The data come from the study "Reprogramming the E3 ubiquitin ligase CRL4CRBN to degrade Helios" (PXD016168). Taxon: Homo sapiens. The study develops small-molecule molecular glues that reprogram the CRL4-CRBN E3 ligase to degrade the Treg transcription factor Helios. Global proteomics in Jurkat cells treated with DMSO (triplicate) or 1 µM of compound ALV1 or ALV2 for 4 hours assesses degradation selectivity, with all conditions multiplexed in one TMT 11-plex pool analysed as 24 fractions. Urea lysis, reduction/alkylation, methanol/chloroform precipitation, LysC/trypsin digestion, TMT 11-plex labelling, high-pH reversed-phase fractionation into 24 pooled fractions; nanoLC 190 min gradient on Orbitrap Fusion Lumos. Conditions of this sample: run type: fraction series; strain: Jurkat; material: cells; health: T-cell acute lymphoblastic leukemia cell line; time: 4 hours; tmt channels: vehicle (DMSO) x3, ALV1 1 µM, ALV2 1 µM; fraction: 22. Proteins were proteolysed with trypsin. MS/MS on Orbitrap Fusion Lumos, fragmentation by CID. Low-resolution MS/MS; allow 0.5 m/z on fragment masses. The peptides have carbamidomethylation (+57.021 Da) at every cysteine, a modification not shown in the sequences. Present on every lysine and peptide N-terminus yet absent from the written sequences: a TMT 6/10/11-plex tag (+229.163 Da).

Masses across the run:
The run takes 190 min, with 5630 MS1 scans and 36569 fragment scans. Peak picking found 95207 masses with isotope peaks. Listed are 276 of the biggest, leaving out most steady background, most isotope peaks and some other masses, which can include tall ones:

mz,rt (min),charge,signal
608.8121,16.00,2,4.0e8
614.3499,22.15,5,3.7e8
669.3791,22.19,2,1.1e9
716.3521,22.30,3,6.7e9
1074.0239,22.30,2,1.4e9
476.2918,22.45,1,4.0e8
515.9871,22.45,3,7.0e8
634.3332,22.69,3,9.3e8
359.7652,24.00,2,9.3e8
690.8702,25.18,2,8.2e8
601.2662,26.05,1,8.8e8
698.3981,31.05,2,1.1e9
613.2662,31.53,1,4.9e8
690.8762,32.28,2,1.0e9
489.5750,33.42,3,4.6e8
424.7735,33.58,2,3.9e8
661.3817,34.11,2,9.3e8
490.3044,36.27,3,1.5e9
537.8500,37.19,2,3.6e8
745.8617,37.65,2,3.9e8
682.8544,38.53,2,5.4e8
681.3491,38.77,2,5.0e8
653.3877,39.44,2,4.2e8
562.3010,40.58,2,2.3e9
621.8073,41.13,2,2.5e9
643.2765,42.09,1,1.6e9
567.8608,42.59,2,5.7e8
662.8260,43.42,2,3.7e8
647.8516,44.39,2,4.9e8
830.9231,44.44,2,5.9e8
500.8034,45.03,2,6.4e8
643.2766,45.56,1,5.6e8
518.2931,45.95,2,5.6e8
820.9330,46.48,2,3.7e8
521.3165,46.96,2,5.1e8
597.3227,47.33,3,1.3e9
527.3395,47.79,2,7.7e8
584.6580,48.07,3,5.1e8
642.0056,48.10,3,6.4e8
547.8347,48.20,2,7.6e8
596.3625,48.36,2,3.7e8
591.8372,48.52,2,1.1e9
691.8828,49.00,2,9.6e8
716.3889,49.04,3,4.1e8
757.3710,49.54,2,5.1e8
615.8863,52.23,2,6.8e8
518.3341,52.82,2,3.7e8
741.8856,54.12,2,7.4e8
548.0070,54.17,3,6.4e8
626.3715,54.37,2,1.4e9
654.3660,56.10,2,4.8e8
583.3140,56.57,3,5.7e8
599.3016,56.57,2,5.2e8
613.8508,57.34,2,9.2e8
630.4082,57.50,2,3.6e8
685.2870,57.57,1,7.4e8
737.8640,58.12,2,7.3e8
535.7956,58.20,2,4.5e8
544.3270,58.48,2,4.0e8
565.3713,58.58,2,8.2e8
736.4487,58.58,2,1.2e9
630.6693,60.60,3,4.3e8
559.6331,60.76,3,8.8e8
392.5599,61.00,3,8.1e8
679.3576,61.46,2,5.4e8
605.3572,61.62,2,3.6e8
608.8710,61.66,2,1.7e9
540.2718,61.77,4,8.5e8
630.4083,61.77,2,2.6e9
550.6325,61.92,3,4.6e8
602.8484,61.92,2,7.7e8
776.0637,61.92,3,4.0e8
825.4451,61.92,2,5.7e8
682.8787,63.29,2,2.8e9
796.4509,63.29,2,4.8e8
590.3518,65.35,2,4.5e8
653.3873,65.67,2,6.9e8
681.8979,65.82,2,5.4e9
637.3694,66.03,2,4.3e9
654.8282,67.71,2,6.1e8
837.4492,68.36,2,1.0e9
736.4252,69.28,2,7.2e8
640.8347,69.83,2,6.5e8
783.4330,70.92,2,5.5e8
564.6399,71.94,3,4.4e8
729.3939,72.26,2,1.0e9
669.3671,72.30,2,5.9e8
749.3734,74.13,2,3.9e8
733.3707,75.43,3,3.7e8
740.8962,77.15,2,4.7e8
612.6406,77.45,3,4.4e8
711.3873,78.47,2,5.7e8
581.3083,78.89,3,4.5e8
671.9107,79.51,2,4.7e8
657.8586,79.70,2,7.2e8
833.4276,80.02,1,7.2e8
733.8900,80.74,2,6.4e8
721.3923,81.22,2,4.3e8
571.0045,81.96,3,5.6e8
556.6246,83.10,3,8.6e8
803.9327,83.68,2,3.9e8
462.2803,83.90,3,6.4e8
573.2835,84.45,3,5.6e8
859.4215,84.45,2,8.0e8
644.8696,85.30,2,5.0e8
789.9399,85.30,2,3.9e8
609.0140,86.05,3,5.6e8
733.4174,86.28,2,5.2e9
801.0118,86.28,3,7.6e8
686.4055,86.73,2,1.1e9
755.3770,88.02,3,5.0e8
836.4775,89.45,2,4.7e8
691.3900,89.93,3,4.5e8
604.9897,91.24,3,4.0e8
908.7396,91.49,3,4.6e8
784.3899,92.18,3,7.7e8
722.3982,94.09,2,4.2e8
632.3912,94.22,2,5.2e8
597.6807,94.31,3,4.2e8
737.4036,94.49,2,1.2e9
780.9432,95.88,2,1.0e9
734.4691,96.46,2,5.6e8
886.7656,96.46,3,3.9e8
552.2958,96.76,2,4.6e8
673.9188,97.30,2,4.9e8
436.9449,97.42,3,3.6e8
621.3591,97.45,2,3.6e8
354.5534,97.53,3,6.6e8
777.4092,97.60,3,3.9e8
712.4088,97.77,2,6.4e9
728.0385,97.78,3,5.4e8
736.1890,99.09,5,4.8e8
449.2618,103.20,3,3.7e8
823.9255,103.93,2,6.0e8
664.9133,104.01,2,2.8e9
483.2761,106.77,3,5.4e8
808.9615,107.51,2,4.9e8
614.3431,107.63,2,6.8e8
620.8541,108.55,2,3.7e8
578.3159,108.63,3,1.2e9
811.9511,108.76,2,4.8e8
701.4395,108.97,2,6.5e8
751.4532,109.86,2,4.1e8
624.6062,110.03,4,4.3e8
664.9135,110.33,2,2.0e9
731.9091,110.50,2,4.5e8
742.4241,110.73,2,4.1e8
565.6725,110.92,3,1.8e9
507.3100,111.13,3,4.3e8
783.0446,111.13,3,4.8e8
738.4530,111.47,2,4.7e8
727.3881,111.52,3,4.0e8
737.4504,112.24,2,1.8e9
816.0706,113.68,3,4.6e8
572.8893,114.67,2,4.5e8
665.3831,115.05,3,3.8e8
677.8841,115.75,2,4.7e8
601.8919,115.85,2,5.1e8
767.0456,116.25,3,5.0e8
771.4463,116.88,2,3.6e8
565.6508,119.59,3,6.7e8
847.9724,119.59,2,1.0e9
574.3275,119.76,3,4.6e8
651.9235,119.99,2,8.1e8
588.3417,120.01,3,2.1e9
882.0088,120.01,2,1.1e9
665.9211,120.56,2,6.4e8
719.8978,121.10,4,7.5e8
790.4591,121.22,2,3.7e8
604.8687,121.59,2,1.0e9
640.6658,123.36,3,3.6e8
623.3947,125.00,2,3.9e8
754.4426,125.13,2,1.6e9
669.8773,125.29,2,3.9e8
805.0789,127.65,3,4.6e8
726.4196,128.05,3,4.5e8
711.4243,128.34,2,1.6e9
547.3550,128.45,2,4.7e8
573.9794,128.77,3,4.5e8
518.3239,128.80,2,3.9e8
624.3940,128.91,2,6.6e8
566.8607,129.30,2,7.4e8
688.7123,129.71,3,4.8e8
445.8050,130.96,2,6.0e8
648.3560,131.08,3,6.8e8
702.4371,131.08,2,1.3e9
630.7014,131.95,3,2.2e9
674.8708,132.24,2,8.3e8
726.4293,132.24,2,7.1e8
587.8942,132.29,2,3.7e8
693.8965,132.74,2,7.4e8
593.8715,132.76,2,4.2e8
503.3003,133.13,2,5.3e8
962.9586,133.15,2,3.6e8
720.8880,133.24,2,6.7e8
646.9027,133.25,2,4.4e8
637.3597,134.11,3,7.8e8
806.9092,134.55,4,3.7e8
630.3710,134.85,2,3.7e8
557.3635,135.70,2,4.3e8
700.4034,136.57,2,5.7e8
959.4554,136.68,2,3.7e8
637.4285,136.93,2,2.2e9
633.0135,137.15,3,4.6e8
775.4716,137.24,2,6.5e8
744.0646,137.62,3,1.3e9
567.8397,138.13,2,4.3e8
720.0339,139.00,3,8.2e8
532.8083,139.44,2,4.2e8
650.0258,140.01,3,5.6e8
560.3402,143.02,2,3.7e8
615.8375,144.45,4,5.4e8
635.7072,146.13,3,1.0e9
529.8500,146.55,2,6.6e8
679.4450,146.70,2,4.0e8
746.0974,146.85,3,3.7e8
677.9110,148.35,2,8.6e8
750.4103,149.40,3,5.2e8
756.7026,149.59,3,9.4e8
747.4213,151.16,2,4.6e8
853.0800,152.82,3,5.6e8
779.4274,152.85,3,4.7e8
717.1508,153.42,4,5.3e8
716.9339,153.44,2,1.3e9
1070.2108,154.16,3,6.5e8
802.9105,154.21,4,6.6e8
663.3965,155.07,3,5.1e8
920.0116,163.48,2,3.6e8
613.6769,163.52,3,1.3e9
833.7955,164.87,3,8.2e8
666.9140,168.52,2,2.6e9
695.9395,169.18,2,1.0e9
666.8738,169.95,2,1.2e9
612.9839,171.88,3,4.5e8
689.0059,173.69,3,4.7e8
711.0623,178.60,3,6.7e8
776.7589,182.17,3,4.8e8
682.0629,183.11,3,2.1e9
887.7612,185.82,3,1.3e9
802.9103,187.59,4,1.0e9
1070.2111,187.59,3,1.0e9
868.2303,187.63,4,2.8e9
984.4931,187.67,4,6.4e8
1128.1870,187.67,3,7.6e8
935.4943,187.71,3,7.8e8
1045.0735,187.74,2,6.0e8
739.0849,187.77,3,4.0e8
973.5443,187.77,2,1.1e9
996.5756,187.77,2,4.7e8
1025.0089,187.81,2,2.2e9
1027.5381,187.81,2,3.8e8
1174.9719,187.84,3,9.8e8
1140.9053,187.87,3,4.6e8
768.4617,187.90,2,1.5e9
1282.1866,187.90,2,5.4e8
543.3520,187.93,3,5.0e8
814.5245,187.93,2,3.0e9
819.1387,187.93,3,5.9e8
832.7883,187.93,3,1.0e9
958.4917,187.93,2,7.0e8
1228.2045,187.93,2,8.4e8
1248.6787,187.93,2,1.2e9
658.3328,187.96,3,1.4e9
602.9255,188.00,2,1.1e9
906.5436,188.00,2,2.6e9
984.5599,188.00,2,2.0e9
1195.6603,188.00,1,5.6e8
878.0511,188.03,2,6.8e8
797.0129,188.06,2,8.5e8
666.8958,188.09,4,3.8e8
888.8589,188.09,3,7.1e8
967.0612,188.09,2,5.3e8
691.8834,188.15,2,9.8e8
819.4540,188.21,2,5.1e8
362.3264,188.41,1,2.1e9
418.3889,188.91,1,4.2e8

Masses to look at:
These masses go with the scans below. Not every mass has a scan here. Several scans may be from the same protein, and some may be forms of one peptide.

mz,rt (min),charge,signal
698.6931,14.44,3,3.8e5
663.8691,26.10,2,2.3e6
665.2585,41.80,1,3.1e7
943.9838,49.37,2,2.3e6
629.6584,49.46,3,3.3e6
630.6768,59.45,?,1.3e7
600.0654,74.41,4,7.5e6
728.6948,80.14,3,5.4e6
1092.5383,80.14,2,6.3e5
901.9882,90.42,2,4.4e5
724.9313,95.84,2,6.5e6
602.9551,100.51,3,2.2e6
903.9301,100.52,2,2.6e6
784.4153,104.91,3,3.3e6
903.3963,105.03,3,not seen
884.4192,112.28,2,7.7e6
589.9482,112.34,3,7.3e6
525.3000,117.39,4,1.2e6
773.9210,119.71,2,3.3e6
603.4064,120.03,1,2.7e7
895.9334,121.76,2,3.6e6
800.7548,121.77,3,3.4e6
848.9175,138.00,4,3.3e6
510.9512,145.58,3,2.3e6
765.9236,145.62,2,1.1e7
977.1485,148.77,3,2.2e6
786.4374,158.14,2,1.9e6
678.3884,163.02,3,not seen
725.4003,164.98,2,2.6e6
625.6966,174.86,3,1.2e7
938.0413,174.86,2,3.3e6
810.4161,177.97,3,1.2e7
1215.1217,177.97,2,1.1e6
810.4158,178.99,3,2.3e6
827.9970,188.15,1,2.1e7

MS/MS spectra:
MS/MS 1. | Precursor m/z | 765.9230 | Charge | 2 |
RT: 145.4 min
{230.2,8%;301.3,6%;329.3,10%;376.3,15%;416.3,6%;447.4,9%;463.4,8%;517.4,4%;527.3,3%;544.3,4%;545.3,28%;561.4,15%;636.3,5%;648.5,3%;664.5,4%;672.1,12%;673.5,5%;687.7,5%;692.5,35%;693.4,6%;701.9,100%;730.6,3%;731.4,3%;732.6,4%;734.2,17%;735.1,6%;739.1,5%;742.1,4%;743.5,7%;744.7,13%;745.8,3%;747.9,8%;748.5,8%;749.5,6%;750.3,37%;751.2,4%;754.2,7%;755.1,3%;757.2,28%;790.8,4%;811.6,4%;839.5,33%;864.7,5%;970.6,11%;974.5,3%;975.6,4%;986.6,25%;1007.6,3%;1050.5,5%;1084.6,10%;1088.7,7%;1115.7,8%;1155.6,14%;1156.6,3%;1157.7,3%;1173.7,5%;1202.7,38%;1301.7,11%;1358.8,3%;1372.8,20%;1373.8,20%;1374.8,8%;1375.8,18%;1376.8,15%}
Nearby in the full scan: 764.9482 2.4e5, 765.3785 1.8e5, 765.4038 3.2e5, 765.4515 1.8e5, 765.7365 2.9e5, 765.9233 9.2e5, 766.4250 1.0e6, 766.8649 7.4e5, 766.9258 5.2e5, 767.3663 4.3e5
Peak annotations: y1 +K at 376.3, y2 +A at 447.4, y3 +N at 561.4, y4 +M at 692.5, y5 +F at 839.5, y6 +F at 986.6, y7 +E at 1115.7, y8 +S at 1202.7, b1 +V at 329.3, b2 +S at 416.3, b3 +E at 545.3, b6 +FFM at 970.6, b7 +N at 1084.6, b8 +A at 1155.6, y3-17 at 544.3, b3-18 at 527.3, a1 at 301.3, a3 at 517.4, a4 at 664.5, a5 at 811.6, parent-18^2+ at 757.2, y4 13C at 693.4, b8 13C at 1156.6
Peptide matches:
* VSEFFMNAK: 99%
Source protein: Inhibitor of growth protein 3 (ING3, Q9NXR8)

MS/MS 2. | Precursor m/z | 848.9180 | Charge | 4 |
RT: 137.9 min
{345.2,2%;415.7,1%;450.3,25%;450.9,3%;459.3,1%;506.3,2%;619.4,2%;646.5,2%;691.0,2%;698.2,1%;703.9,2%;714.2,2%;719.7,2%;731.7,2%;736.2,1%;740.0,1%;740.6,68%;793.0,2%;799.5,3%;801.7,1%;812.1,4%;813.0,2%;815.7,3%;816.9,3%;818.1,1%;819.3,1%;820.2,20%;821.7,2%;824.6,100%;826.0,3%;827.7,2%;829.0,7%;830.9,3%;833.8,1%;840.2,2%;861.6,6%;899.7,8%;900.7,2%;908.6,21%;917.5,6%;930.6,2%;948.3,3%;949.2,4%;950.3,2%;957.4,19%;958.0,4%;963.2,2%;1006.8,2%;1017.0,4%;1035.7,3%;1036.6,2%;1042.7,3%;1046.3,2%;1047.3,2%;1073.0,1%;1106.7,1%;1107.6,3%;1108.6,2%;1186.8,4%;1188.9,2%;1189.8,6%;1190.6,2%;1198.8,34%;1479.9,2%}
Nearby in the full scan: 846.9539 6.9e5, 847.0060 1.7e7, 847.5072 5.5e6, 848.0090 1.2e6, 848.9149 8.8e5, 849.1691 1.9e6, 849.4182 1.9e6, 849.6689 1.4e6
Peak annotations: y7 at 861.6, y10 +PID at 1186.8, y12 +HR at 1479.9, y12^2+ at 740.6, y18^2+ at 1042.7, b1 +D at 345.2, b4 +KQS at 917.5, b13^2+ at 957.4, y21-98^2+ at 1189.8, y21-18^3+ at 820.2, b4-18 at 899.7, b4-18^2+ at 450.3, b13-98^2+ at 908.6, parent-98^4+ at 824.6, b4-18 13C at 900.7
Peptide matches:
* DKQSPS[Phospho]QANGCSDHRPIDILEMLSR: 70%
* DKQS[Phospho]PSQANGCSDHRPIDILEMLSR: 25%
Source protein: mRNA-decapping enzyme 1A (DCP1A, Q9NPI6)

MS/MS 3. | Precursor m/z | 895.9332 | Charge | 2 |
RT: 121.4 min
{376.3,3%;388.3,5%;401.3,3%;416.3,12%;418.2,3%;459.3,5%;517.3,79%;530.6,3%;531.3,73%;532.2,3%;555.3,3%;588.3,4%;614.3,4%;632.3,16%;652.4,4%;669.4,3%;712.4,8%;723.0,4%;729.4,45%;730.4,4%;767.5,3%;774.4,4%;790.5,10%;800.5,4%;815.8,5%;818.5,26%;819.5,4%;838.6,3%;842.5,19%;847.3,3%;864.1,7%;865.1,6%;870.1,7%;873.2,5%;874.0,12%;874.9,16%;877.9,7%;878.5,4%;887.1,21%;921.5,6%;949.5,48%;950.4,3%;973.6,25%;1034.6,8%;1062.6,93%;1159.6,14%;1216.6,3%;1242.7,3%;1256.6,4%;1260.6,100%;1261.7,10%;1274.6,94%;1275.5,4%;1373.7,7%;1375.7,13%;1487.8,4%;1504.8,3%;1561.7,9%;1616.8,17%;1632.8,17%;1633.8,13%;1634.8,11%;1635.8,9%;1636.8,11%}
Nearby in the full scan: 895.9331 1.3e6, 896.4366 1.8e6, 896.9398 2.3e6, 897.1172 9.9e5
Peak annotations: y3 +NER at 418.2, y4 +V at 517.3, y6 +PD at 729.4, y7 +L at 842.5, y8 +M at 973.6, y10 +TW at 1260.6, y11 +D at 1375.7, y12 +E at 1504.8, b2 +GE at 416.3, b3 +D at 531.3, b5 +TW at 818.5, b6 +M at 949.5, b7 +L at 1062.6, b9 +PD at 1274.6, b10 +V at 1373.7, b11 +N at 1487.8, b12 +E at 1616.8, y3-17 at 401.3, y6-17 at 712.4, y10-18 at 1242.7, b5-18 at 800.5, b9-18 at 1256.6, a2 at 388.3, a5 at 790.5, a6 at 921.5, a7 at 1034.6, y5 or b4 at 632.3, y9 or b8 at 1159.6, parent-18^2+ at 887.1, b3 13C at 532.2, y6 13C at 730.4, b5 13C at 819.5, b6 13C at 950.4, y10 13C at 1261.7, b9 13C at 1275.5
Peptide matches:
* GEDTWMLPDVNER: 99%
Source protein: CWF19-like protein 2 (CWF19L2, Q2TBE0)

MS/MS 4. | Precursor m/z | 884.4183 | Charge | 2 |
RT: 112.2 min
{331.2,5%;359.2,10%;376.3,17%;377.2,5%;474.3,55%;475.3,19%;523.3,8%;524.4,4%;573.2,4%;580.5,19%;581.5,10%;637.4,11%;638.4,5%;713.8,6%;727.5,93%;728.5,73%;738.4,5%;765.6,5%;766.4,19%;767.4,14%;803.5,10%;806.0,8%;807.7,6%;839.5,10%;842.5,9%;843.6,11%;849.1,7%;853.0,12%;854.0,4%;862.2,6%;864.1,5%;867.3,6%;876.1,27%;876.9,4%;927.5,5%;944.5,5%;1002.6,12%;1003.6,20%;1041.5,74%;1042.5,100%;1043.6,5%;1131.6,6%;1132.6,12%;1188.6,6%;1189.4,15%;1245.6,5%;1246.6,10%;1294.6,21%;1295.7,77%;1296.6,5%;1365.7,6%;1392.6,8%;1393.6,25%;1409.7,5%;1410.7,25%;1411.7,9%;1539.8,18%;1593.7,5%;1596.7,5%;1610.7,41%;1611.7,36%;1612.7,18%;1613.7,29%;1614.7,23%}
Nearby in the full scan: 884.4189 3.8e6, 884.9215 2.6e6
Peak annotations: y1 +K at 376.3, y2 +F at 523.3, y3 +G at 580.5, y4 +F at 727.5, y5 +D at 842.5, y6 +C at 1002.6, y7 +E at 1131.6, y8 +Y at 1294.6, y9 +D at 1409.7, b1 +E at 359.2, b2 +D at 474.3, b3 +Y at 637.4, b4 +E at 766.4, b6 +CD at 1041.5, b7 +F at 1188.6, b8 +G at 1245.6, a1 at 331.2, a4 at 738.4, y1 13C at 377.2, b2 13C at 475.3, y2 13C at 524.4, b3 13C at 638.4
Peptide matches:
* EDYECDFGFK: 99%
Source protein: Sortilin-related receptor (SORL1, Q92673)

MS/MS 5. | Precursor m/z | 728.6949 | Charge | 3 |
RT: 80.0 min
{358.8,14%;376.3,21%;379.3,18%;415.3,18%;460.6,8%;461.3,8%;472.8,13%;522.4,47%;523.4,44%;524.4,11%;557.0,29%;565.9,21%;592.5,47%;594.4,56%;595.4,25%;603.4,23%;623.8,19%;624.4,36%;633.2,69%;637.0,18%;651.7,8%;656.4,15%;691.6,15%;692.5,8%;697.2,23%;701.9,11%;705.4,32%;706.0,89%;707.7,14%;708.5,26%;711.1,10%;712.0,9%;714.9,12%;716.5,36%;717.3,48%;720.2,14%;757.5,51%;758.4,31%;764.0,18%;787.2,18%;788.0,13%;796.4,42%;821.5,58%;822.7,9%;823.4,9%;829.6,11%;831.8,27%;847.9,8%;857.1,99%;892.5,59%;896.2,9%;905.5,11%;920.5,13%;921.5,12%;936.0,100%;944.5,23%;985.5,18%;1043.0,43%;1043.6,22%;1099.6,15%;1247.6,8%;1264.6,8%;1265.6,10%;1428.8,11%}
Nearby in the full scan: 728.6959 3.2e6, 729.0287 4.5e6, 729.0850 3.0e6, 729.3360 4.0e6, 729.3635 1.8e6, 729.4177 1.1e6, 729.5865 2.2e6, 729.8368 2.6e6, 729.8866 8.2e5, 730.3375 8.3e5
Peak annotations: y1 +K at 376.3, y3 +AM[Oxidation] at 594.4, y4 +Y at 757.5, y4^2+ at 379.3, y5 +Y at 920.5, y5^2+ at 460.6, b4 at 691.6, b9 at 1264.6, b9^2+ at 633.2, b12^2+ +YYA at 831.8, b9-17 at 1247.6, b9-18^2+ at 623.8, b10-18^2+ at 705.4, b11-18^2+ at 787.2, b13-18^2+ at 896.2, y3 13C at 595.4, b4 13C at 692.5, y4 13C at 758.4
Peptide matches:
* LAYNENDNTYYAM[Oxidation]K: 90%
Source protein: Calcium/calmodulin-dependent protein kinase kinase 2 (CAMKK2, Q96RR4)

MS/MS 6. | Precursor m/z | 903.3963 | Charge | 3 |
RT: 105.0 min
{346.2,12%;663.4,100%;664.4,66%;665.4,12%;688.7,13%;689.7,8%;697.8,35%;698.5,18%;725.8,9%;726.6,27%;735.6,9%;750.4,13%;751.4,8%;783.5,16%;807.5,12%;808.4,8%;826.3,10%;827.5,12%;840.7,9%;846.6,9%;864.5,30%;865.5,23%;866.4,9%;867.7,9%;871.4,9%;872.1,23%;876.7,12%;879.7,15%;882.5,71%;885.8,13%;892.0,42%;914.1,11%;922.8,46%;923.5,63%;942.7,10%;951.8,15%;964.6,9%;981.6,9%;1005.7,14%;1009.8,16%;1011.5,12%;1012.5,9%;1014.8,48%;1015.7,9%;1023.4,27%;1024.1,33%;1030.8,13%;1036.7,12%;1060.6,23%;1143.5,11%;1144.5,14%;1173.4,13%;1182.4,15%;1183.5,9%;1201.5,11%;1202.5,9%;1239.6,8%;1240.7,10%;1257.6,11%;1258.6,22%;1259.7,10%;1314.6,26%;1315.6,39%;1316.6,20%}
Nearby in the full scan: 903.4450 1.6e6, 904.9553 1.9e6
Peak annotations: none
Peptide matches: none found

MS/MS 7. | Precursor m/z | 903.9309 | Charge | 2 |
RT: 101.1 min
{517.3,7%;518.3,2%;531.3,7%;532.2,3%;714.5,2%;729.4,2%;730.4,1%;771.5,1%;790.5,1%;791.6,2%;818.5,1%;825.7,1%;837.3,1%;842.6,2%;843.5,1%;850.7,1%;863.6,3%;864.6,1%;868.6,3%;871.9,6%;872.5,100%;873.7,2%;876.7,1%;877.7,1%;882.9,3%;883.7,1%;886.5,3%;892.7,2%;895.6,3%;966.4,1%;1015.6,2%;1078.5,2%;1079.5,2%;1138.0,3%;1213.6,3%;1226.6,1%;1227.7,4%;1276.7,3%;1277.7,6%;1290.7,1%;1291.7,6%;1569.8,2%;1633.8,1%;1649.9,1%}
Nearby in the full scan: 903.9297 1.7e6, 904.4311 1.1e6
Compared with scan 3, the neutral mass is about 16.00 Da heavier. Recurring here: that scan's b3, y4 and y6. Moved by the same mass: scan 3's b7 to 1078.5, y10 to 1276.7.
Peak annotations: y4 at 517.3, y6 +PD at 729.4, y10 at 1276.7, b3 +GED at 531.3, b7 at 1078.5, y4 13C at 518.3
Peptide matches:
* GEDTWM[Oxidation]LPDVNER: 90%
Source protein: CWF19-like protein 2 (CWF19L2, Q2TBE0)

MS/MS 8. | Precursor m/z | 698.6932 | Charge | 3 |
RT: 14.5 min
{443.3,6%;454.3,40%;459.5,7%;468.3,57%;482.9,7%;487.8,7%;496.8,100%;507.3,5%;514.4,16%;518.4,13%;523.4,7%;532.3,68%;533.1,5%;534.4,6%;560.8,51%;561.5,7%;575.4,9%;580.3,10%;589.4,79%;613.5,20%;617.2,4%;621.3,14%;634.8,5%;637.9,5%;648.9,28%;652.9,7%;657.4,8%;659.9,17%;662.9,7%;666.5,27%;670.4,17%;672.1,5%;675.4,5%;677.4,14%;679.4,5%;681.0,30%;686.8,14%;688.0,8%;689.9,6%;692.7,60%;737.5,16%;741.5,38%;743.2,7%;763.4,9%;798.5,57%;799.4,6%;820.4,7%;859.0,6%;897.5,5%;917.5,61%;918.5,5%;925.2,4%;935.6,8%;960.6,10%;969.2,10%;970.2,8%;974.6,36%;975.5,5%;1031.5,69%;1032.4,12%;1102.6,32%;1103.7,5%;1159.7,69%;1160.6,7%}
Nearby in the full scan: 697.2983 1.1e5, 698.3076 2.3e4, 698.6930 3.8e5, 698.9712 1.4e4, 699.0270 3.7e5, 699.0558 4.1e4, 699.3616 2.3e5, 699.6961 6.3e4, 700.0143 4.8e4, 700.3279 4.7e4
Peak annotations: y6 at 534.4, y7 +S at 621.3, y9 +AA at 763.4, y10 +G at 820.4, y11 +P at 917.5, y12 +G at 974.6, y12^2+ at 487.8, y13 +G at 1031.5, y14 +A at 1102.6, y15 +G at 1159.7, y15^2+ at 580.3, y16^2+ +H at 648.9, y17^2+ +G at 677.4, y22^3+ at 575.4, y23^2+ +A at 897.5, b3 +AAA at 443.3, b4 +A at 514.4, b5 +V at 613.5, b6 +G at 670.4, b8 +AG at 798.5, b9 +H at 935.6, b9^2+ at 468.3, b10^2+ +G at 496.8, b11^2+ +A at 532.3, b12^2+ +G at 560.8, b13^2+ +G at 589.4, b14^2+ +P at 637.9, b15^2+ +G at 666.5, b17^2+ +AA at 737.5, b22^2+ at 925.2, b23^2+ +A at 960.6, y8-17 at 675.4, y13-18^2+ at 507.3, b7 or y19^2+ at 741.5, parent-18^3+ at 692.7, b8 13C at 799.4, y11 13C at 918.5, y12 13C at 975.5, y13 13C at 1032.4, y14 13C at 1103.7, y15 13C at 1160.6
Peptide matches:
* AAAAVGAGHGAGGPGAASSSGGAR: 99%
Source protein: Solute carrier family 35 member E1 (SLC35E1, Q96K37)

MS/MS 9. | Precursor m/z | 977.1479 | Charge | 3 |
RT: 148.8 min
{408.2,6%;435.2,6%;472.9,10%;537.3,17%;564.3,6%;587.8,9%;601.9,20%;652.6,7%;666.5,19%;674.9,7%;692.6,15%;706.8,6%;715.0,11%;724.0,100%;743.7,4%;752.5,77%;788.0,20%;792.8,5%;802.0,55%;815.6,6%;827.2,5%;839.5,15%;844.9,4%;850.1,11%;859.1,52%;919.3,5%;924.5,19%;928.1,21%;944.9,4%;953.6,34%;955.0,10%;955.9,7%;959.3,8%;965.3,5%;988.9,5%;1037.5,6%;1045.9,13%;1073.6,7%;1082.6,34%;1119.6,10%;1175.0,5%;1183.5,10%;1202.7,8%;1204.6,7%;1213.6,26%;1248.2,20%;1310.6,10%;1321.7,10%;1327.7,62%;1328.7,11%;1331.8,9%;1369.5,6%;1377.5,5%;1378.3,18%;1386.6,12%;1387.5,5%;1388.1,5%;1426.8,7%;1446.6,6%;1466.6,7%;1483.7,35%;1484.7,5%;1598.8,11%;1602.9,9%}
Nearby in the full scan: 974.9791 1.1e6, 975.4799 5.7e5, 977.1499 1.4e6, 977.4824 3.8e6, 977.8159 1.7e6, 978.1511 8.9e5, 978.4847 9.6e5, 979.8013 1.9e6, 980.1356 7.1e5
Peak annotations: y3 +FIR at 435.2, y4 +E at 564.3, y5 +Q at 692.6, y6 +F at 839.5, y7 +N at 953.6, y8 +E at 1082.6, y9 +M at 1213.6, y10 +N at 1327.7, y11 +V at 1426.8, y12 +G at 1483.7, y13 +D at 1598.8, b3 +KVE at 815.6, b4^2+ +E at 472.9, b5 +E at 1073.6, b5^2+ at 537.3, b6 +E at 1202.7, b6^2+ at 601.9, b7 +E at 1331.8, b7^2+ at 666.5, b8^2+ +D at 724.0, b9^2+ +G at 752.5, b10 +V at 1602.9, b10^2+ at 802.0, b11^2+ +N at 859.1, b12^2+ +M at 924.5, b14^2+ +EN at 1045.9, b15^2+ +F at 1119.6, b16^2+ +Q at 1183.5, b17^2+ +E at 1248.2, b18^2+ +F at 1321.7, b19^2+ +I at 1378.3, y10-17 at 1310.6, b11-18^2+ at 850.1, y10 13C at 1328.7, y12 13C at 1484.7
Peptide matches:
* KVEEEEEDGVNMENFQEFIR: 99%
Source protein: Tubulin polyglutamylase TTLL5 (TTLL5, Q6EMB2)

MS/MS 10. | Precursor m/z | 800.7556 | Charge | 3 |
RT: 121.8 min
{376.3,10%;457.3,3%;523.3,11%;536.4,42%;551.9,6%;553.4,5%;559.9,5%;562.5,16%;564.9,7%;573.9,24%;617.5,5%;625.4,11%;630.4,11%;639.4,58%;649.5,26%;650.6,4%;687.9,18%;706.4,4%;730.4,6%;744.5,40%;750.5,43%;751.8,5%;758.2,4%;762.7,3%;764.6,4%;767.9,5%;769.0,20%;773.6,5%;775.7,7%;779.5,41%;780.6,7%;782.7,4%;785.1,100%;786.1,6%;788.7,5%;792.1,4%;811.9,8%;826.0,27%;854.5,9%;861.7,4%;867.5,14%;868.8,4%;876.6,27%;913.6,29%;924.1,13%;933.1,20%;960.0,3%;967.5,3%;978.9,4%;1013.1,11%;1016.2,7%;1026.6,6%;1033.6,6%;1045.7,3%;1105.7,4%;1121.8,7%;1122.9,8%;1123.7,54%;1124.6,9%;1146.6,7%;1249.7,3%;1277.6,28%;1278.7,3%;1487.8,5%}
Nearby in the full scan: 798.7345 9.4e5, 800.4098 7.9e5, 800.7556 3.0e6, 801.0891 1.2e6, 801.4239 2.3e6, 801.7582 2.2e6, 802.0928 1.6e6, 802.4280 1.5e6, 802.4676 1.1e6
Peak annotations: y1 +K at 376.3, y2 +C at 536.4, y3 +L at 649.5, y4 +T at 750.5, y5 +Y at 913.6, y6 +L at 1026.6, y7 +P at 1123.7, y7^2+ at 562.5, b7 at 1045.7, b7^2+ at 523.3, b8 +T at 1146.6, b8^2+ at 573.9, b9 +M at 1277.6, b9^2+ at 639.4, b10^2+ +P at 687.9, b11 +L at 1487.8, b11^2+ at 744.5, b12^2+ +Y at 826.0, b13^2+ +T at 876.6, b14^2+ +L at 933.1, b15^2+ +C at 1013.1, y7-18 at 1105.7, b8-18^2+ at 564.9, b9-18^2+ at 630.4, b13-18^2+ at 867.5, b14-18^2+ at 924.1, y3 13C at 650.6, y7 13C at 1124.6, b9 13C at 1278.7
Peptide matches:
* RQPSMSETMPLYTLCK: 99%
Source protein: RNA polymerase II subunit A C-terminal domain phosphatase (CTDP1, Q9Y5B0)

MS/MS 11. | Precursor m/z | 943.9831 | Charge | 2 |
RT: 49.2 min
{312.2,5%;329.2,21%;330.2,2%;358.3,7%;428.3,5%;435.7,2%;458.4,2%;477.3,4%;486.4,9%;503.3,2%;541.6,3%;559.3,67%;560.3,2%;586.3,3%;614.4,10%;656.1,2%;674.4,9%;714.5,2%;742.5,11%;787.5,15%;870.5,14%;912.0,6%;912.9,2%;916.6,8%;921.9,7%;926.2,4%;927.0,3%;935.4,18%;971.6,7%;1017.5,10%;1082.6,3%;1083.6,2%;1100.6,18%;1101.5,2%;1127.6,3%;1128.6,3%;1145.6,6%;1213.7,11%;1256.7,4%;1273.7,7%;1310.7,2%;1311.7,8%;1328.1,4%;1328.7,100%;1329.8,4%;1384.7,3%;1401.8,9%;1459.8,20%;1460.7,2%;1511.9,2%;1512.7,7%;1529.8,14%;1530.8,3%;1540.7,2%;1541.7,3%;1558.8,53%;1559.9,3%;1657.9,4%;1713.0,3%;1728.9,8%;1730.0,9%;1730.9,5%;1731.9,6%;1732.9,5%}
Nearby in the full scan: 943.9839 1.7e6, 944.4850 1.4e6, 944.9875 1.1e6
Peak annotations: y3 +PGR at 329.2, y4 +V at 428.3, y5 +M at 559.3, y6 +D at 674.4, y7 +L at 787.5, y8 +E at 916.6, y9 +T at 1017.5, y10 +Q at 1145.6, y11 +Q at 1273.7, y12 +Q at 1401.8, y13 +Q at 1529.8, b1 +Q at 358.3, b2 +Q at 486.4, b3 +Q at 614.4, b4 +Q at 742.5, b5 +Q at 870.5, b6 +T at 971.6, b7 +E at 1100.6, b8 +L at 1213.7, b9 +D at 1328.7, b10 +M at 1459.8, b11 +V at 1558.8, b13 +PG at 1713.0, y3-17 at 312.2, y10-18 at 1127.6, y10-17 at 1128.6, y11-17 at 1256.7, y12-17 at 1384.7, y13-18 at 1511.9, y13-17 at 1512.7, b7-18 at 1082.6, b9-18 at 1310.7, b9-17 at 1311.7, b11-18 at 1540.7, a2 at 458.4, a3 at 586.3, a4 at 714.5, y5 13C at 560.3, b7 13C at 1101.5, b9 13C at 1329.8, b10 13C at 1460.7, b11 13C at 1559.9
Peptide matches:
* QQQQQTELDMVPGR: 99%
Source protein: Aryl hydrocarbon receptor nuclear translocator (ARNT, P27540)

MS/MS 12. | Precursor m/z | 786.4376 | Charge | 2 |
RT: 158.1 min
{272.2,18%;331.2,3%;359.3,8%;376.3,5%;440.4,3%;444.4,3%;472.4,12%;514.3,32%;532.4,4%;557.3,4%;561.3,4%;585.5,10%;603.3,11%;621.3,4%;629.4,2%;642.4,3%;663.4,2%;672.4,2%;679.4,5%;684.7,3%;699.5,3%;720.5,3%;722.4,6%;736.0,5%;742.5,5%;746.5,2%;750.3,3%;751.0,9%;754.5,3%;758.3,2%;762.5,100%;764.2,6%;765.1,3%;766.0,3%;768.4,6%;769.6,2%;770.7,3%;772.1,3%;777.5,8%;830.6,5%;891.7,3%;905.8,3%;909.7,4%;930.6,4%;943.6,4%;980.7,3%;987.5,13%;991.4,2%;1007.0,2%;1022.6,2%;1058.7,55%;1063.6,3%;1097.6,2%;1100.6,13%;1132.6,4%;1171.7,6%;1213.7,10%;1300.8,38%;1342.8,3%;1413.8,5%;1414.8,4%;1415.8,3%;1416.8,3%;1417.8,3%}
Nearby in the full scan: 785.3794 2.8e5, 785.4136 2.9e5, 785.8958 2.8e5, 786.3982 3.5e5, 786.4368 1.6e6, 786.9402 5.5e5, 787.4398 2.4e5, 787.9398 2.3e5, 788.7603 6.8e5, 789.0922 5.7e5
Peak annotations: y2 +PR at 272.2, y4 +IE at 514.3, y5 +D at 629.4, y6 +L at 742.5, y8 +GM at 930.6, y9 +G at 987.5, y10 +I at 1100.6, y11 +I at 1213.7, b1 +E at 359.3, b2 +I at 472.4, b3 +I at 585.5, b4 +G at 642.4, b5 +G at 699.5, b6 +M at 830.6, b7 +L at 943.6, b8 +D at 1058.7, b9 +I at 1171.7, b10 +E at 1300.8, a1 at 331.2, a2 at 444.4, parent-18^2+ at 777.5
Peptide matches:
* EIIGGMLDIEPR: 99%
Source protein: CWF19-like protein 2 (CWF19L2, Q2TBE0)

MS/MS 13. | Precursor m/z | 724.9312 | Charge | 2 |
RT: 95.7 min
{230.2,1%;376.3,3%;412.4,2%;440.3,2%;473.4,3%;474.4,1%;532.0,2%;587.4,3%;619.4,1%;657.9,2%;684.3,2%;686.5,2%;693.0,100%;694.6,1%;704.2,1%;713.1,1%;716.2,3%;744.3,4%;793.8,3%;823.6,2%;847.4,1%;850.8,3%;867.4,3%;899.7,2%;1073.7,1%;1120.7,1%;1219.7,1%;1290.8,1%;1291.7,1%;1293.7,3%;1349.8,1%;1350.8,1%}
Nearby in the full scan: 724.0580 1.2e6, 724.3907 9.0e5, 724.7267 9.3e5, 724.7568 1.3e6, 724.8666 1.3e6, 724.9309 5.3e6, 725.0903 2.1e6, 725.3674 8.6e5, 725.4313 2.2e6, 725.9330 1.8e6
Peak annotations: y1 +K at 376.3, y3 +NE at 619.4, b7 at 1073.7, b3-17 at 587.4, parent-18^2+ at 716.2
Peptide matches:
* VQM[Oxidation]LLNEK: 70%
* something unlisted: 30%
Source protein: Multiple inositol polyphosphate phosphatase 1 (MINPP1, Q9UNW1), if the peptide is right

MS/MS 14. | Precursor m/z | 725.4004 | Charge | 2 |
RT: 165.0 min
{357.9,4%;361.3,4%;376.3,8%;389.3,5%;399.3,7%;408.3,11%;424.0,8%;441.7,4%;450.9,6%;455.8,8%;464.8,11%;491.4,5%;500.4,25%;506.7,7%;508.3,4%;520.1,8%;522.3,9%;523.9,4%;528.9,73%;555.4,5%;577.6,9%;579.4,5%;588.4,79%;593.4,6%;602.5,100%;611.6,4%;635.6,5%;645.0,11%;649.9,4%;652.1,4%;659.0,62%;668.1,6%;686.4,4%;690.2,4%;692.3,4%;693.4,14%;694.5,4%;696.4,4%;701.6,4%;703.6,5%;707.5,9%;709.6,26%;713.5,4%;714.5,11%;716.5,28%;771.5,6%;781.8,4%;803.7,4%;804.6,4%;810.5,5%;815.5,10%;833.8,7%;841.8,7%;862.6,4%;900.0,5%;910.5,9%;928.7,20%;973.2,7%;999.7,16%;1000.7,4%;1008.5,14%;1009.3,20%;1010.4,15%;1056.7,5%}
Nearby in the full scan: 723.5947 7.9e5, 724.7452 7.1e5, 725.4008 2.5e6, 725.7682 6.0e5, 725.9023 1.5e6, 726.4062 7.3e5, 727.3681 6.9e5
Peak annotations: y5 at 522.3, b3 +LYA at 577.6, b4 +H at 714.5, b5 +T at 815.5, b5^2+ at 408.3, b6 +I at 928.7, b7 +A at 999.7, b7^2+ at 500.4, b8 +G at 1056.7, b8^2+ at 528.9, b9^2+ +F at 602.5, b10^2+ +L at 659.0, y3-18 at 376.3, b4-18 at 696.4, b6-18 at 910.5, a4 at 686.4, parent-18^2+ at 716.5, b7 13C at 1000.7
Peptide matches:
* LYAHTIAGFLD: 99%
Source protein: RNA polymerase II subunit A C-terminal domain phosphatase (CTDP1, Q9Y5B0)

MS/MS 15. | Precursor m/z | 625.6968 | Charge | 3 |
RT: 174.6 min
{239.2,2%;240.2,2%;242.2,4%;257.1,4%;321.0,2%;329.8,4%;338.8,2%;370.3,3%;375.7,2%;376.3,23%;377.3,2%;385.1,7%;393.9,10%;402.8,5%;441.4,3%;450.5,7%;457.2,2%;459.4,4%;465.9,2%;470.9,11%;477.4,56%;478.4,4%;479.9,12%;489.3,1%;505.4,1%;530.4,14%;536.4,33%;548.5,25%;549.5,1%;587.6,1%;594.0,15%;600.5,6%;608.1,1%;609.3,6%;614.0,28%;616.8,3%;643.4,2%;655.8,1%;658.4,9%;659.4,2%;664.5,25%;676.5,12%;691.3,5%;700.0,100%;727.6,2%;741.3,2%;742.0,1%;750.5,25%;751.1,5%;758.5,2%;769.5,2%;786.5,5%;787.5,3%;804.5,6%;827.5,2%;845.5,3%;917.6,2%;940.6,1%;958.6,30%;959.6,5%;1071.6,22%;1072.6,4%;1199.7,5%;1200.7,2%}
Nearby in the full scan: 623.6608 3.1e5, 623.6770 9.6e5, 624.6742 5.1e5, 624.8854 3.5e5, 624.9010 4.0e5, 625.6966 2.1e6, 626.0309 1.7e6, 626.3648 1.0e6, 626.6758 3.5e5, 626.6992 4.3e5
Peak annotations: y1 +K at 376.3, y2 +T at 477.4, y3 +A at 548.5, y4 +Q at 676.5, y5 +Q at 804.5, y5^2+ at 402.8, y6 +I at 917.6, y9^2+ +DSI at 616.8, b3 +QVW at 643.4, b4 +D at 758.5, b5 +S at 845.5, b6 +I at 958.6, b6^2+ at 479.9, b7 +I at 1071.6, b7^2+ at 536.4, b8 +Q at 1199.7, b8^2+ at 600.5, b9^2+ +Q at 664.5, b10^2+ +A at 700.0, y3-18 at 530.4, y4-18 at 658.4, y5-18 at 786.5, b5-18 at 827.5, b6-18^2+ at 470.9, b11^2+ or y11-18^2+ at 750.5, y1 13C at 377.3, y2 13C at 478.4, y3 13C at 549.5, y4-18 13C at 659.4, b6 13C at 959.6, b7 13C at 1072.6, b8 13C at 1200.7
Peptide matches:
* QVWDSIIQQATK: 99%
Source protein: Exportin-1 (XPO1, O14980)

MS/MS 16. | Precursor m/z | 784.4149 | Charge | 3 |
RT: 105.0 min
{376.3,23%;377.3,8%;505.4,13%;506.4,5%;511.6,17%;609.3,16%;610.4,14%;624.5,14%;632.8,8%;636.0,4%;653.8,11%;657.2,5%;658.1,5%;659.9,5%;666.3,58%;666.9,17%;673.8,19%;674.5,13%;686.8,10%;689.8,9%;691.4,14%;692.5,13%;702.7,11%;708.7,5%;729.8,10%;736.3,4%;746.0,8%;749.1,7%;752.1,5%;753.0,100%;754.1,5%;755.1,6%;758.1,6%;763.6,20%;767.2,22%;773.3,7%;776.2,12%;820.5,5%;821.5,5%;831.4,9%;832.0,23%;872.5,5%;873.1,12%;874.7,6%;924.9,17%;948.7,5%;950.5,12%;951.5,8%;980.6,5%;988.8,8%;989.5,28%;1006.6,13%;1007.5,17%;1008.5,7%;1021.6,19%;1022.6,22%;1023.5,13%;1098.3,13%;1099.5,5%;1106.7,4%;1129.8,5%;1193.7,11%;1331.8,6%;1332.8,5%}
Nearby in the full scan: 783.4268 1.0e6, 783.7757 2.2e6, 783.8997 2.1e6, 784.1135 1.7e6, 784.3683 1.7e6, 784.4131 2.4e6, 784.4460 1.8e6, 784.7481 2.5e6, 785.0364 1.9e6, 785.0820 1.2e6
Peak annotations: y1 +K at 376.3, y2 +E at 505.4, y3 +W at 691.4, y4 +E at 820.5, y6 +GE at 1006.6, y9^2+ +PQV at 666.3, b3 +EHI at 609.3, b7 at 1021.6, b7^2+ at 511.6, b10^2+ +PQV at 673.8, b13^2+ +GEE at 831.4, y3-17 at 674.5, y6-17 at 989.5, y1 13C at 377.3, y2 13C at 506.4
Peptide matches:
* EHIPSVEPQVGEEWEK: 90%
Source protein: Polycomb group protein ASXL1 (ASXL1, Q8IXJ9)

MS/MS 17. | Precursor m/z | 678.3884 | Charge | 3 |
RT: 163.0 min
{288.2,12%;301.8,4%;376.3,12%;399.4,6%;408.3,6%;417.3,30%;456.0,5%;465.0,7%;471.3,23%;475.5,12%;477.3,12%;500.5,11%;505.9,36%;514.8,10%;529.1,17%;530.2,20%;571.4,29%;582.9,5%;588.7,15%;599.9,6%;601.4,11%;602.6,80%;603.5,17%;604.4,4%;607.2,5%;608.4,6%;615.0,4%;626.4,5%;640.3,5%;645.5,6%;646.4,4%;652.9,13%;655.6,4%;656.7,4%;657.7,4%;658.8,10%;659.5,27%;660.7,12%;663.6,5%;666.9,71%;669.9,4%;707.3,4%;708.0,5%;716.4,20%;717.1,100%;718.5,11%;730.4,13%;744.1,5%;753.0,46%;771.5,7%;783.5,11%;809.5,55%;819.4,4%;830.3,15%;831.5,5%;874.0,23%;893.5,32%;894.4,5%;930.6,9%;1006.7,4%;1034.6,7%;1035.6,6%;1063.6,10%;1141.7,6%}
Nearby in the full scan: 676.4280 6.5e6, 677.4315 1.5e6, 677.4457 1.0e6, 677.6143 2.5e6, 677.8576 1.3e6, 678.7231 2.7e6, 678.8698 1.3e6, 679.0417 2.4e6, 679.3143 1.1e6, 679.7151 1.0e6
Compared with scan 14, the neutral mass is about 583.36 Da heavier. Recurring here: scan 14's b5^2+, b7^2+, b8^2+, b9^2+ and b10^2+.
Peak annotations: y1 +K at 376.3, y3^2+ +PE at 301.8, y4 +D at 717.1, y5 +L at 830.3, y7 +GF at 1034.6, y10^2+ +TIA at 660.7, b5^2+ at 408.3, b7^2+ +IA at 500.5, b8^2+ +G at 529.1, b9^2+ +F at 602.6, b10^2+ +L at 658.8, b11^2+ +D at 716.4, y5 13C at 831.5
Peptide matches:
* LYAHTIAGFLDPEK: 99%
Source protein: RNA polymerase II subunit A C-terminal domain phosphatase (CTDP1, Q9Y5B0)

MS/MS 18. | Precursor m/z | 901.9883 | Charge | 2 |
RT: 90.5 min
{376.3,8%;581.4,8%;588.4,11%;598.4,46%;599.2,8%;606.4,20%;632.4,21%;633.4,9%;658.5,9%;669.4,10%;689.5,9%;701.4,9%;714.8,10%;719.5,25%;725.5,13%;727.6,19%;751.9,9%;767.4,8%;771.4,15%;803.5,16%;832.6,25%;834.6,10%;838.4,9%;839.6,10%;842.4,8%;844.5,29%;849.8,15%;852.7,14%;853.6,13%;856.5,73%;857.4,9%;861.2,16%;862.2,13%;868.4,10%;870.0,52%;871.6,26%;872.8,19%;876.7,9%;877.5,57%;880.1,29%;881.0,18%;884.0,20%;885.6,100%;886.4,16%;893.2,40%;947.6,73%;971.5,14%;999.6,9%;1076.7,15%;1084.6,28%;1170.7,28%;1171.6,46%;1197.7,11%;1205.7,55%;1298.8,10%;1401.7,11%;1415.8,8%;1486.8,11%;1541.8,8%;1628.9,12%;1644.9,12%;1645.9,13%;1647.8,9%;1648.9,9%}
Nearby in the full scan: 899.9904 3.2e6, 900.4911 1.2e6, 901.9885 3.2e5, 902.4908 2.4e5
Peak annotations: y5 at 598.4, y6 +E at 727.6, y7 +E at 856.5, y8 +D at 971.5, y9 +L at 1084.6, y10 +I at 1197.7, y11 +T at 1298.8, y13 +ST at 1486.8, b4 at 606.4, b5 +I at 719.5, b6 +L at 832.6, b7 +D at 947.6, b8 +E at 1076.7, b9 +E at 1205.7, b11 +PI at 1415.8, b13 +VN at 1628.9, y5-17 at 581.4, b4-18 at 588.4, b5-18 at 701.4, a2 at 376.3, parent-18^2+ at 893.2, y5 13C at 599.2, y7 13C at 857.4
Peptide matches:
* SSTTILDEEPIVNR: 99%
Source protein: U4/U6.U5 tri-snRNP-associated protein 1 (SART1, O43290)

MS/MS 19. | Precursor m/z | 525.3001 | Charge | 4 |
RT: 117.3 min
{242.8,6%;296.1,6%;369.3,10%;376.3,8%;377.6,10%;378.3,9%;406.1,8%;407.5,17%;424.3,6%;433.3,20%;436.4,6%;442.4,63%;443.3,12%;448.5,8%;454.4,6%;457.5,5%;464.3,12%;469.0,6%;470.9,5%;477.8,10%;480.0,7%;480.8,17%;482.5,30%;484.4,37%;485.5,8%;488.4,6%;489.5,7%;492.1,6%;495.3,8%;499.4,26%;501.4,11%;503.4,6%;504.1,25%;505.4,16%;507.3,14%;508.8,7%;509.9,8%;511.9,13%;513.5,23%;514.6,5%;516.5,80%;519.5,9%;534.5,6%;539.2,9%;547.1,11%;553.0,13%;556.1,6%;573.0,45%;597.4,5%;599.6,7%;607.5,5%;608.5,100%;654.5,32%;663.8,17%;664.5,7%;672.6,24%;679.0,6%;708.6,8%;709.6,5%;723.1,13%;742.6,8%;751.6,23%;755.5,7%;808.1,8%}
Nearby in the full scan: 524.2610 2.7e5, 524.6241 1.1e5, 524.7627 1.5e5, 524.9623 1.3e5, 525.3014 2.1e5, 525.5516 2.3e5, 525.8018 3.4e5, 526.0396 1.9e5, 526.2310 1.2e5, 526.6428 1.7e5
Peak annotations: y4 at 484.4, y5 +L at 597.4, y8^2+ +CHH at 516.5, y9^2+ +L at 573.0, y10^2+ +A at 608.5, y10^3+ at 406.1, y11^2+ +Q at 672.6, y12^2+ +T at 723.1, y12^3+ at 482.5, b2 +LV at 442.4, b4 +PD at 654.5, b5 +T at 755.5, b8^2+ +QAL at 534.5, b11^2+ +CHH at 751.6, b12^2+ +L at 808.1, y3-18 at 369.3, b2 13C at 443.3, y4 13C at 485.5
Peptide matches:
* LVPDTQALCHHLPVIR: 99%
Source protein: Nonsense-mediated mRNA decay factor SMG5 (SMG5, Q9UPR3)

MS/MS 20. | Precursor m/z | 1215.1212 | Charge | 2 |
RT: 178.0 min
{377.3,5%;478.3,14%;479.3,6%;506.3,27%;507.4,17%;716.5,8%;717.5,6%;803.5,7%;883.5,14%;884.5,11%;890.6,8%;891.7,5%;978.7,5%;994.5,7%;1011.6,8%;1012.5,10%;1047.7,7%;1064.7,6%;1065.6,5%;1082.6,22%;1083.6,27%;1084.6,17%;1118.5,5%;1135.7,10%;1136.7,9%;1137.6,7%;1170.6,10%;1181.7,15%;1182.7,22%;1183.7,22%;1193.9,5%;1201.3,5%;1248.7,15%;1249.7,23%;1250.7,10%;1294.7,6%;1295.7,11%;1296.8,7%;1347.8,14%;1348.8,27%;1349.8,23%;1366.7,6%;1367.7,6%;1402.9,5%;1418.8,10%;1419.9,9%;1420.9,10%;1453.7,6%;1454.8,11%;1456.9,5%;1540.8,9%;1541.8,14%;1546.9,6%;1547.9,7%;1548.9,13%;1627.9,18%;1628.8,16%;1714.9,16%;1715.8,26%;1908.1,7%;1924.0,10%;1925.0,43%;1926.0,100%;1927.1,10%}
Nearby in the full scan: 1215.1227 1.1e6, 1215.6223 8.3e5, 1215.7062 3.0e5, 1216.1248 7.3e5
Peak annotations: y8 at 883.5, y9 +Q at 1011.6, y10 +A at 1082.6, y11 +V at 1181.7, y12 +L at 1294.7, y19 at 1924.0, b1 +F at 377.3, b2 +E at 506.3, b4 +PL at 716.5, b5 +S at 803.5, b6 +S at 890.6, b8 +SS at 1064.7, b9 +A at 1135.7, b10 +L at 1248.7, b11 +V at 1347.8, b12 +A at 1418.8, b13 +Q at 1546.9, y9-17 at 994.5, y13-17 at 1348.8, a2 at 478.3, b6 13C at 891.7, b9 13C at 1136.7, y13-17 13C at 1349.8, b12 13C at 1419.9, b13 13C at 1547.9
Peptide matches:
* FEPLSSSSALVAQGSLCSGFR: 99%
Source protein: CWF19-like protein 2 (CWF19L2, Q2TBE0)

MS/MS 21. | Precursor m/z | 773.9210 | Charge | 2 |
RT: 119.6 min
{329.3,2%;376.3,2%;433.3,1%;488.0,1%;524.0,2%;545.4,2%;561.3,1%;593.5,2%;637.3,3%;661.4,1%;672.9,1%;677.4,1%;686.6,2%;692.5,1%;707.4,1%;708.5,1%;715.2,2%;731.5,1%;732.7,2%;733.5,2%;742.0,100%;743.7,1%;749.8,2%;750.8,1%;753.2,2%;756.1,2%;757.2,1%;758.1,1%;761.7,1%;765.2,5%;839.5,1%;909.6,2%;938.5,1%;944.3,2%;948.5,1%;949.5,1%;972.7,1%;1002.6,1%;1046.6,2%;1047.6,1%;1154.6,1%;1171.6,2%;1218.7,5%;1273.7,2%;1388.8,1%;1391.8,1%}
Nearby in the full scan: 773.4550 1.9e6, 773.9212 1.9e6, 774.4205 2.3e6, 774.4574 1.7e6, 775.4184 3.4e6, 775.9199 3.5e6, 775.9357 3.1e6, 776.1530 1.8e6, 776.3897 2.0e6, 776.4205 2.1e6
Against scan 1, this peptide measures about 16.00 Da heavier. Recurring here: scan 1's b3 and y1. Shifted by that mass: that scan's y8 to 1218.7.
Peak annotations: y1 +K at 376.3, y8 at 1218.7, b3 +VSE at 545.4, parent-18^2+ at 765.2
Peptide matches:
* VSEFFM[Oxidation]NAK: 90%
Source protein: Inhibitor of growth protein 3 (ING3, Q9NXR8)

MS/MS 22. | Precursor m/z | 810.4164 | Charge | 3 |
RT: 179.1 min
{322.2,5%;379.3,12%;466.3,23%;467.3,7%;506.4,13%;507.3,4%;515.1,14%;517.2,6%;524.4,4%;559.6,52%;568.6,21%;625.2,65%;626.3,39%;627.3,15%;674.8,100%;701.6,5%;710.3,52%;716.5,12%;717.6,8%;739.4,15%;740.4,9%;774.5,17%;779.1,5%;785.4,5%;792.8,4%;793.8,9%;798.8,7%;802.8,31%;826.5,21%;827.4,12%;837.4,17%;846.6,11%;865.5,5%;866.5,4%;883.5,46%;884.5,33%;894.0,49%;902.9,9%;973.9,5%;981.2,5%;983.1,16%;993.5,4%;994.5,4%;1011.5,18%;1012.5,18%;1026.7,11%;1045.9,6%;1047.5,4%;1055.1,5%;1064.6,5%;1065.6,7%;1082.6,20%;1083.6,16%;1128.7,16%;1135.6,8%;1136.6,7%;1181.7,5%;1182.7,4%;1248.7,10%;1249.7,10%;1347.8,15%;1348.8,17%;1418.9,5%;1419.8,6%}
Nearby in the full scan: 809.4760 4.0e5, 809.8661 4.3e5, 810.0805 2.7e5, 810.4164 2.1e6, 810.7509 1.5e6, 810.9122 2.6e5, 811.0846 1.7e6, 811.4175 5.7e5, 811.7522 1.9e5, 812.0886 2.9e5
Same neutral mass as scan 20, in a different charge state. Recurring here: scan 20's b9, b10, b11, b12, y8, y9, y10 and y11.
Peak annotations: y2 +FR at 322.2, y3 +G at 379.3, y4 +S at 466.3, y5 +C at 626.3, y6 +L at 739.4, y7 +S at 826.5, y8 +G at 883.5, y9 +Q at 1011.5, y10 +A at 1082.6, y11 +V at 1181.7, b2 +FE at 506.4, b4 +PL at 716.5, b8 at 1064.6, b9 +A at 1135.6, b9^2+ at 568.6, b10 +L at 1248.7, b10^2+ at 625.2, b11 +V at 1347.8, b11^2+ at 674.8, b12 +A at 1418.9, b12^2+ at 710.3, b14^2+ +QG at 802.8, b16^2+ +SL at 902.9, y8-18 at 865.5, y9-18 at 993.5, y9-17 at 994.5, y10-17 at 1065.6, b5-18 at 785.4, b14-18^2+ at 793.8, y4 13C at 467.3, b2 13C at 507.3, y5 13C at 627.3, y6 13C at 740.4, y7 13C at 827.4, y8 13C at 884.5, y10 13C at 1083.6, b9 13C at 1136.6, y11 13C at 1182.7
Peptide matches:
* FEPLSSSSALVAQGSLCSGFR: 99%
Source protein: CWF19-like protein 2 (CWF19L2, Q2TBE0)

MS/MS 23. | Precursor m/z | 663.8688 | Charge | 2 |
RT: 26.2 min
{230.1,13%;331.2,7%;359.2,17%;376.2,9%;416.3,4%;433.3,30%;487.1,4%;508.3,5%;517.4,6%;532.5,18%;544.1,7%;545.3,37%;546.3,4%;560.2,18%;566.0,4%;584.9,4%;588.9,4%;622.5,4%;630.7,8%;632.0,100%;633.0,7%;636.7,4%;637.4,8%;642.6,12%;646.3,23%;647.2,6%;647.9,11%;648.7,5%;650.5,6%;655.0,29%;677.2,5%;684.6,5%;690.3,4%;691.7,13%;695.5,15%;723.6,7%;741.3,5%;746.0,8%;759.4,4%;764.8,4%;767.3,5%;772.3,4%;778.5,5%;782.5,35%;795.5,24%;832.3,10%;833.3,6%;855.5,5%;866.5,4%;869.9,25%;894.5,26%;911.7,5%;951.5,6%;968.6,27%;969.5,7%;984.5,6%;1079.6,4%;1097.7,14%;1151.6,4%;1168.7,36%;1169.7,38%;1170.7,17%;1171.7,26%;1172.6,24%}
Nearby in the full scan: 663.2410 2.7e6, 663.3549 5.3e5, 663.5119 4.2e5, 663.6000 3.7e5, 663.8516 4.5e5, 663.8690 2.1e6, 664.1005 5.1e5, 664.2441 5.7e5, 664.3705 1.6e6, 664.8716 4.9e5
Peak annotations: y1 +K at 376.2, y2 +G at 433.3, y3 +V at 532.5, y4 +Y at 695.5, y5 +S at 782.5, y7 +GE at 968.6, b1 +E at 359.2, b3 +GE at 545.3, b5 +SY at 795.5, b6 +V at 894.5, a1 at 331.2, a3 at 517.4, a6 at 866.5, parent-18^2+ at 655.0, b3 13C at 546.3, y7 13C at 969.5
Peptide matches:
* EGESYVGK: 99%
Source protein: Tubby-related protein 3 (TULP3, O75386)

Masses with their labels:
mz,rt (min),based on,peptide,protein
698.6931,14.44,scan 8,AAAAVGAGHGAGGPGAASSSGGAR,SLC35E1
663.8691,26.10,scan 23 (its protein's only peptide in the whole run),EGESYVGK,TULP3 (rests on one peptide)
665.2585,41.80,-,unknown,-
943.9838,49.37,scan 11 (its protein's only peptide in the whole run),QQQQQTELDMVPGR,ARNT (rests on one peptide)
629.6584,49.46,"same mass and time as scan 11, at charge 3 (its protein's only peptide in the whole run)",QQQQQTELDMVPGR,ARNT (rests on one peptide)
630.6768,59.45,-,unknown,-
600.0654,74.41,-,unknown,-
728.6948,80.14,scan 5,LAYNENDNTYYAM[Oxidation]K,CAMKK2
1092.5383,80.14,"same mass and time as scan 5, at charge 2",LAYNENDNTYYAM[Oxidation]K,CAMKK2
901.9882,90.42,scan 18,SSTTILDEEPIVNR,SART1
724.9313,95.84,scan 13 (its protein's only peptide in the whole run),VQM[Oxidation]LLNEK (uncertain),"MINPP1, if the peptide is right (rests on one peptide)"
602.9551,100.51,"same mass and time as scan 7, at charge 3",GEDTWM[Oxidation]LPDVNER,CWF19L2
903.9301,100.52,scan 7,GEDTWM[Oxidation]LPDVNER,CWF19L2
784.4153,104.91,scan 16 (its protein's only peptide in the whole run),EHIPSVEPQVGEEWEK,ASXL1 (rests on one peptide)
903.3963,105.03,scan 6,unknown,-
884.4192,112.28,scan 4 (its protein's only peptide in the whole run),EDYECDFGFK,SORL1 (rests on one peptide)
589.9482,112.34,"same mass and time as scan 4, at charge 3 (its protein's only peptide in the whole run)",EDYECDFGFK,SORL1 (rests on one peptide)
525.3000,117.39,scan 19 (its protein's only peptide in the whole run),LVPDTQALCHHLPVIR,SMG5 (rests on one peptide)
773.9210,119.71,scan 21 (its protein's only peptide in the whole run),VSEFFM[Oxidation]NAK,ING3 (rests on one peptide)
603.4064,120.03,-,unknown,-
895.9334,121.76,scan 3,GEDTWMLPDVNER,CWF19L2
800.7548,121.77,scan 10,RQPSMSETMPLYTLCK,CTDP1
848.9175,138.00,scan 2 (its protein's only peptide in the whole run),DKQSPS[Phospho]QANGCSDHRPIDILEMLSR (site uncertain),DCP1A (rests on one peptide)
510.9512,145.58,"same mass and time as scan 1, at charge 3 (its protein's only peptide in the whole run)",VSEFFMNAK,ING3 (rests on one peptide)
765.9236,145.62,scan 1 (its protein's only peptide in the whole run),VSEFFMNAK,ING3 (rests on one peptide)
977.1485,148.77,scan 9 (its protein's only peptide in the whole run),KVEEEEEDGVNMENFQEFIR,TTLL5 (rests on one peptide)
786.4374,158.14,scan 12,EIIGGMLDIEPR,CWF19L2
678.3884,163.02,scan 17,LYAHTIAGFLDPEK,CTDP1
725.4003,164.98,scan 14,LYAHTIAGFLD,CTDP1
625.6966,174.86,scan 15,QVWDSIIQQATK,XPO1
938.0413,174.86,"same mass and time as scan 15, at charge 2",QVWDSIIQQATK,XPO1
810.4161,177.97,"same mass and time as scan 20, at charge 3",FEPLSSSSALVAQGSLCSGFR,CWF19L2
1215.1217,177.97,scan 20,FEPLSSSSALVAQGSLCSGFR,CWF19L2
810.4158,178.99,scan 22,FEPLSSSSALVAQGSLCSGFR,CWF19L2
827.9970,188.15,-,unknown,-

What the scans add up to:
- Scans 3, 7, 12, 20 and 22: 3 peptides of CWF19-like protein 2 (CWF19L2, Q2TBE0). These scans cover residues 54-66, 386-406 and 848-859 of its 894 residues.
- Scans 10, 14 and 17: 3 peptides of RNA polymerase II subunit A C-terminal domain phosphatase (CTDP1, Q9Y5B0). These scans cover residues 251-264 and 836-851 of its 961 residues.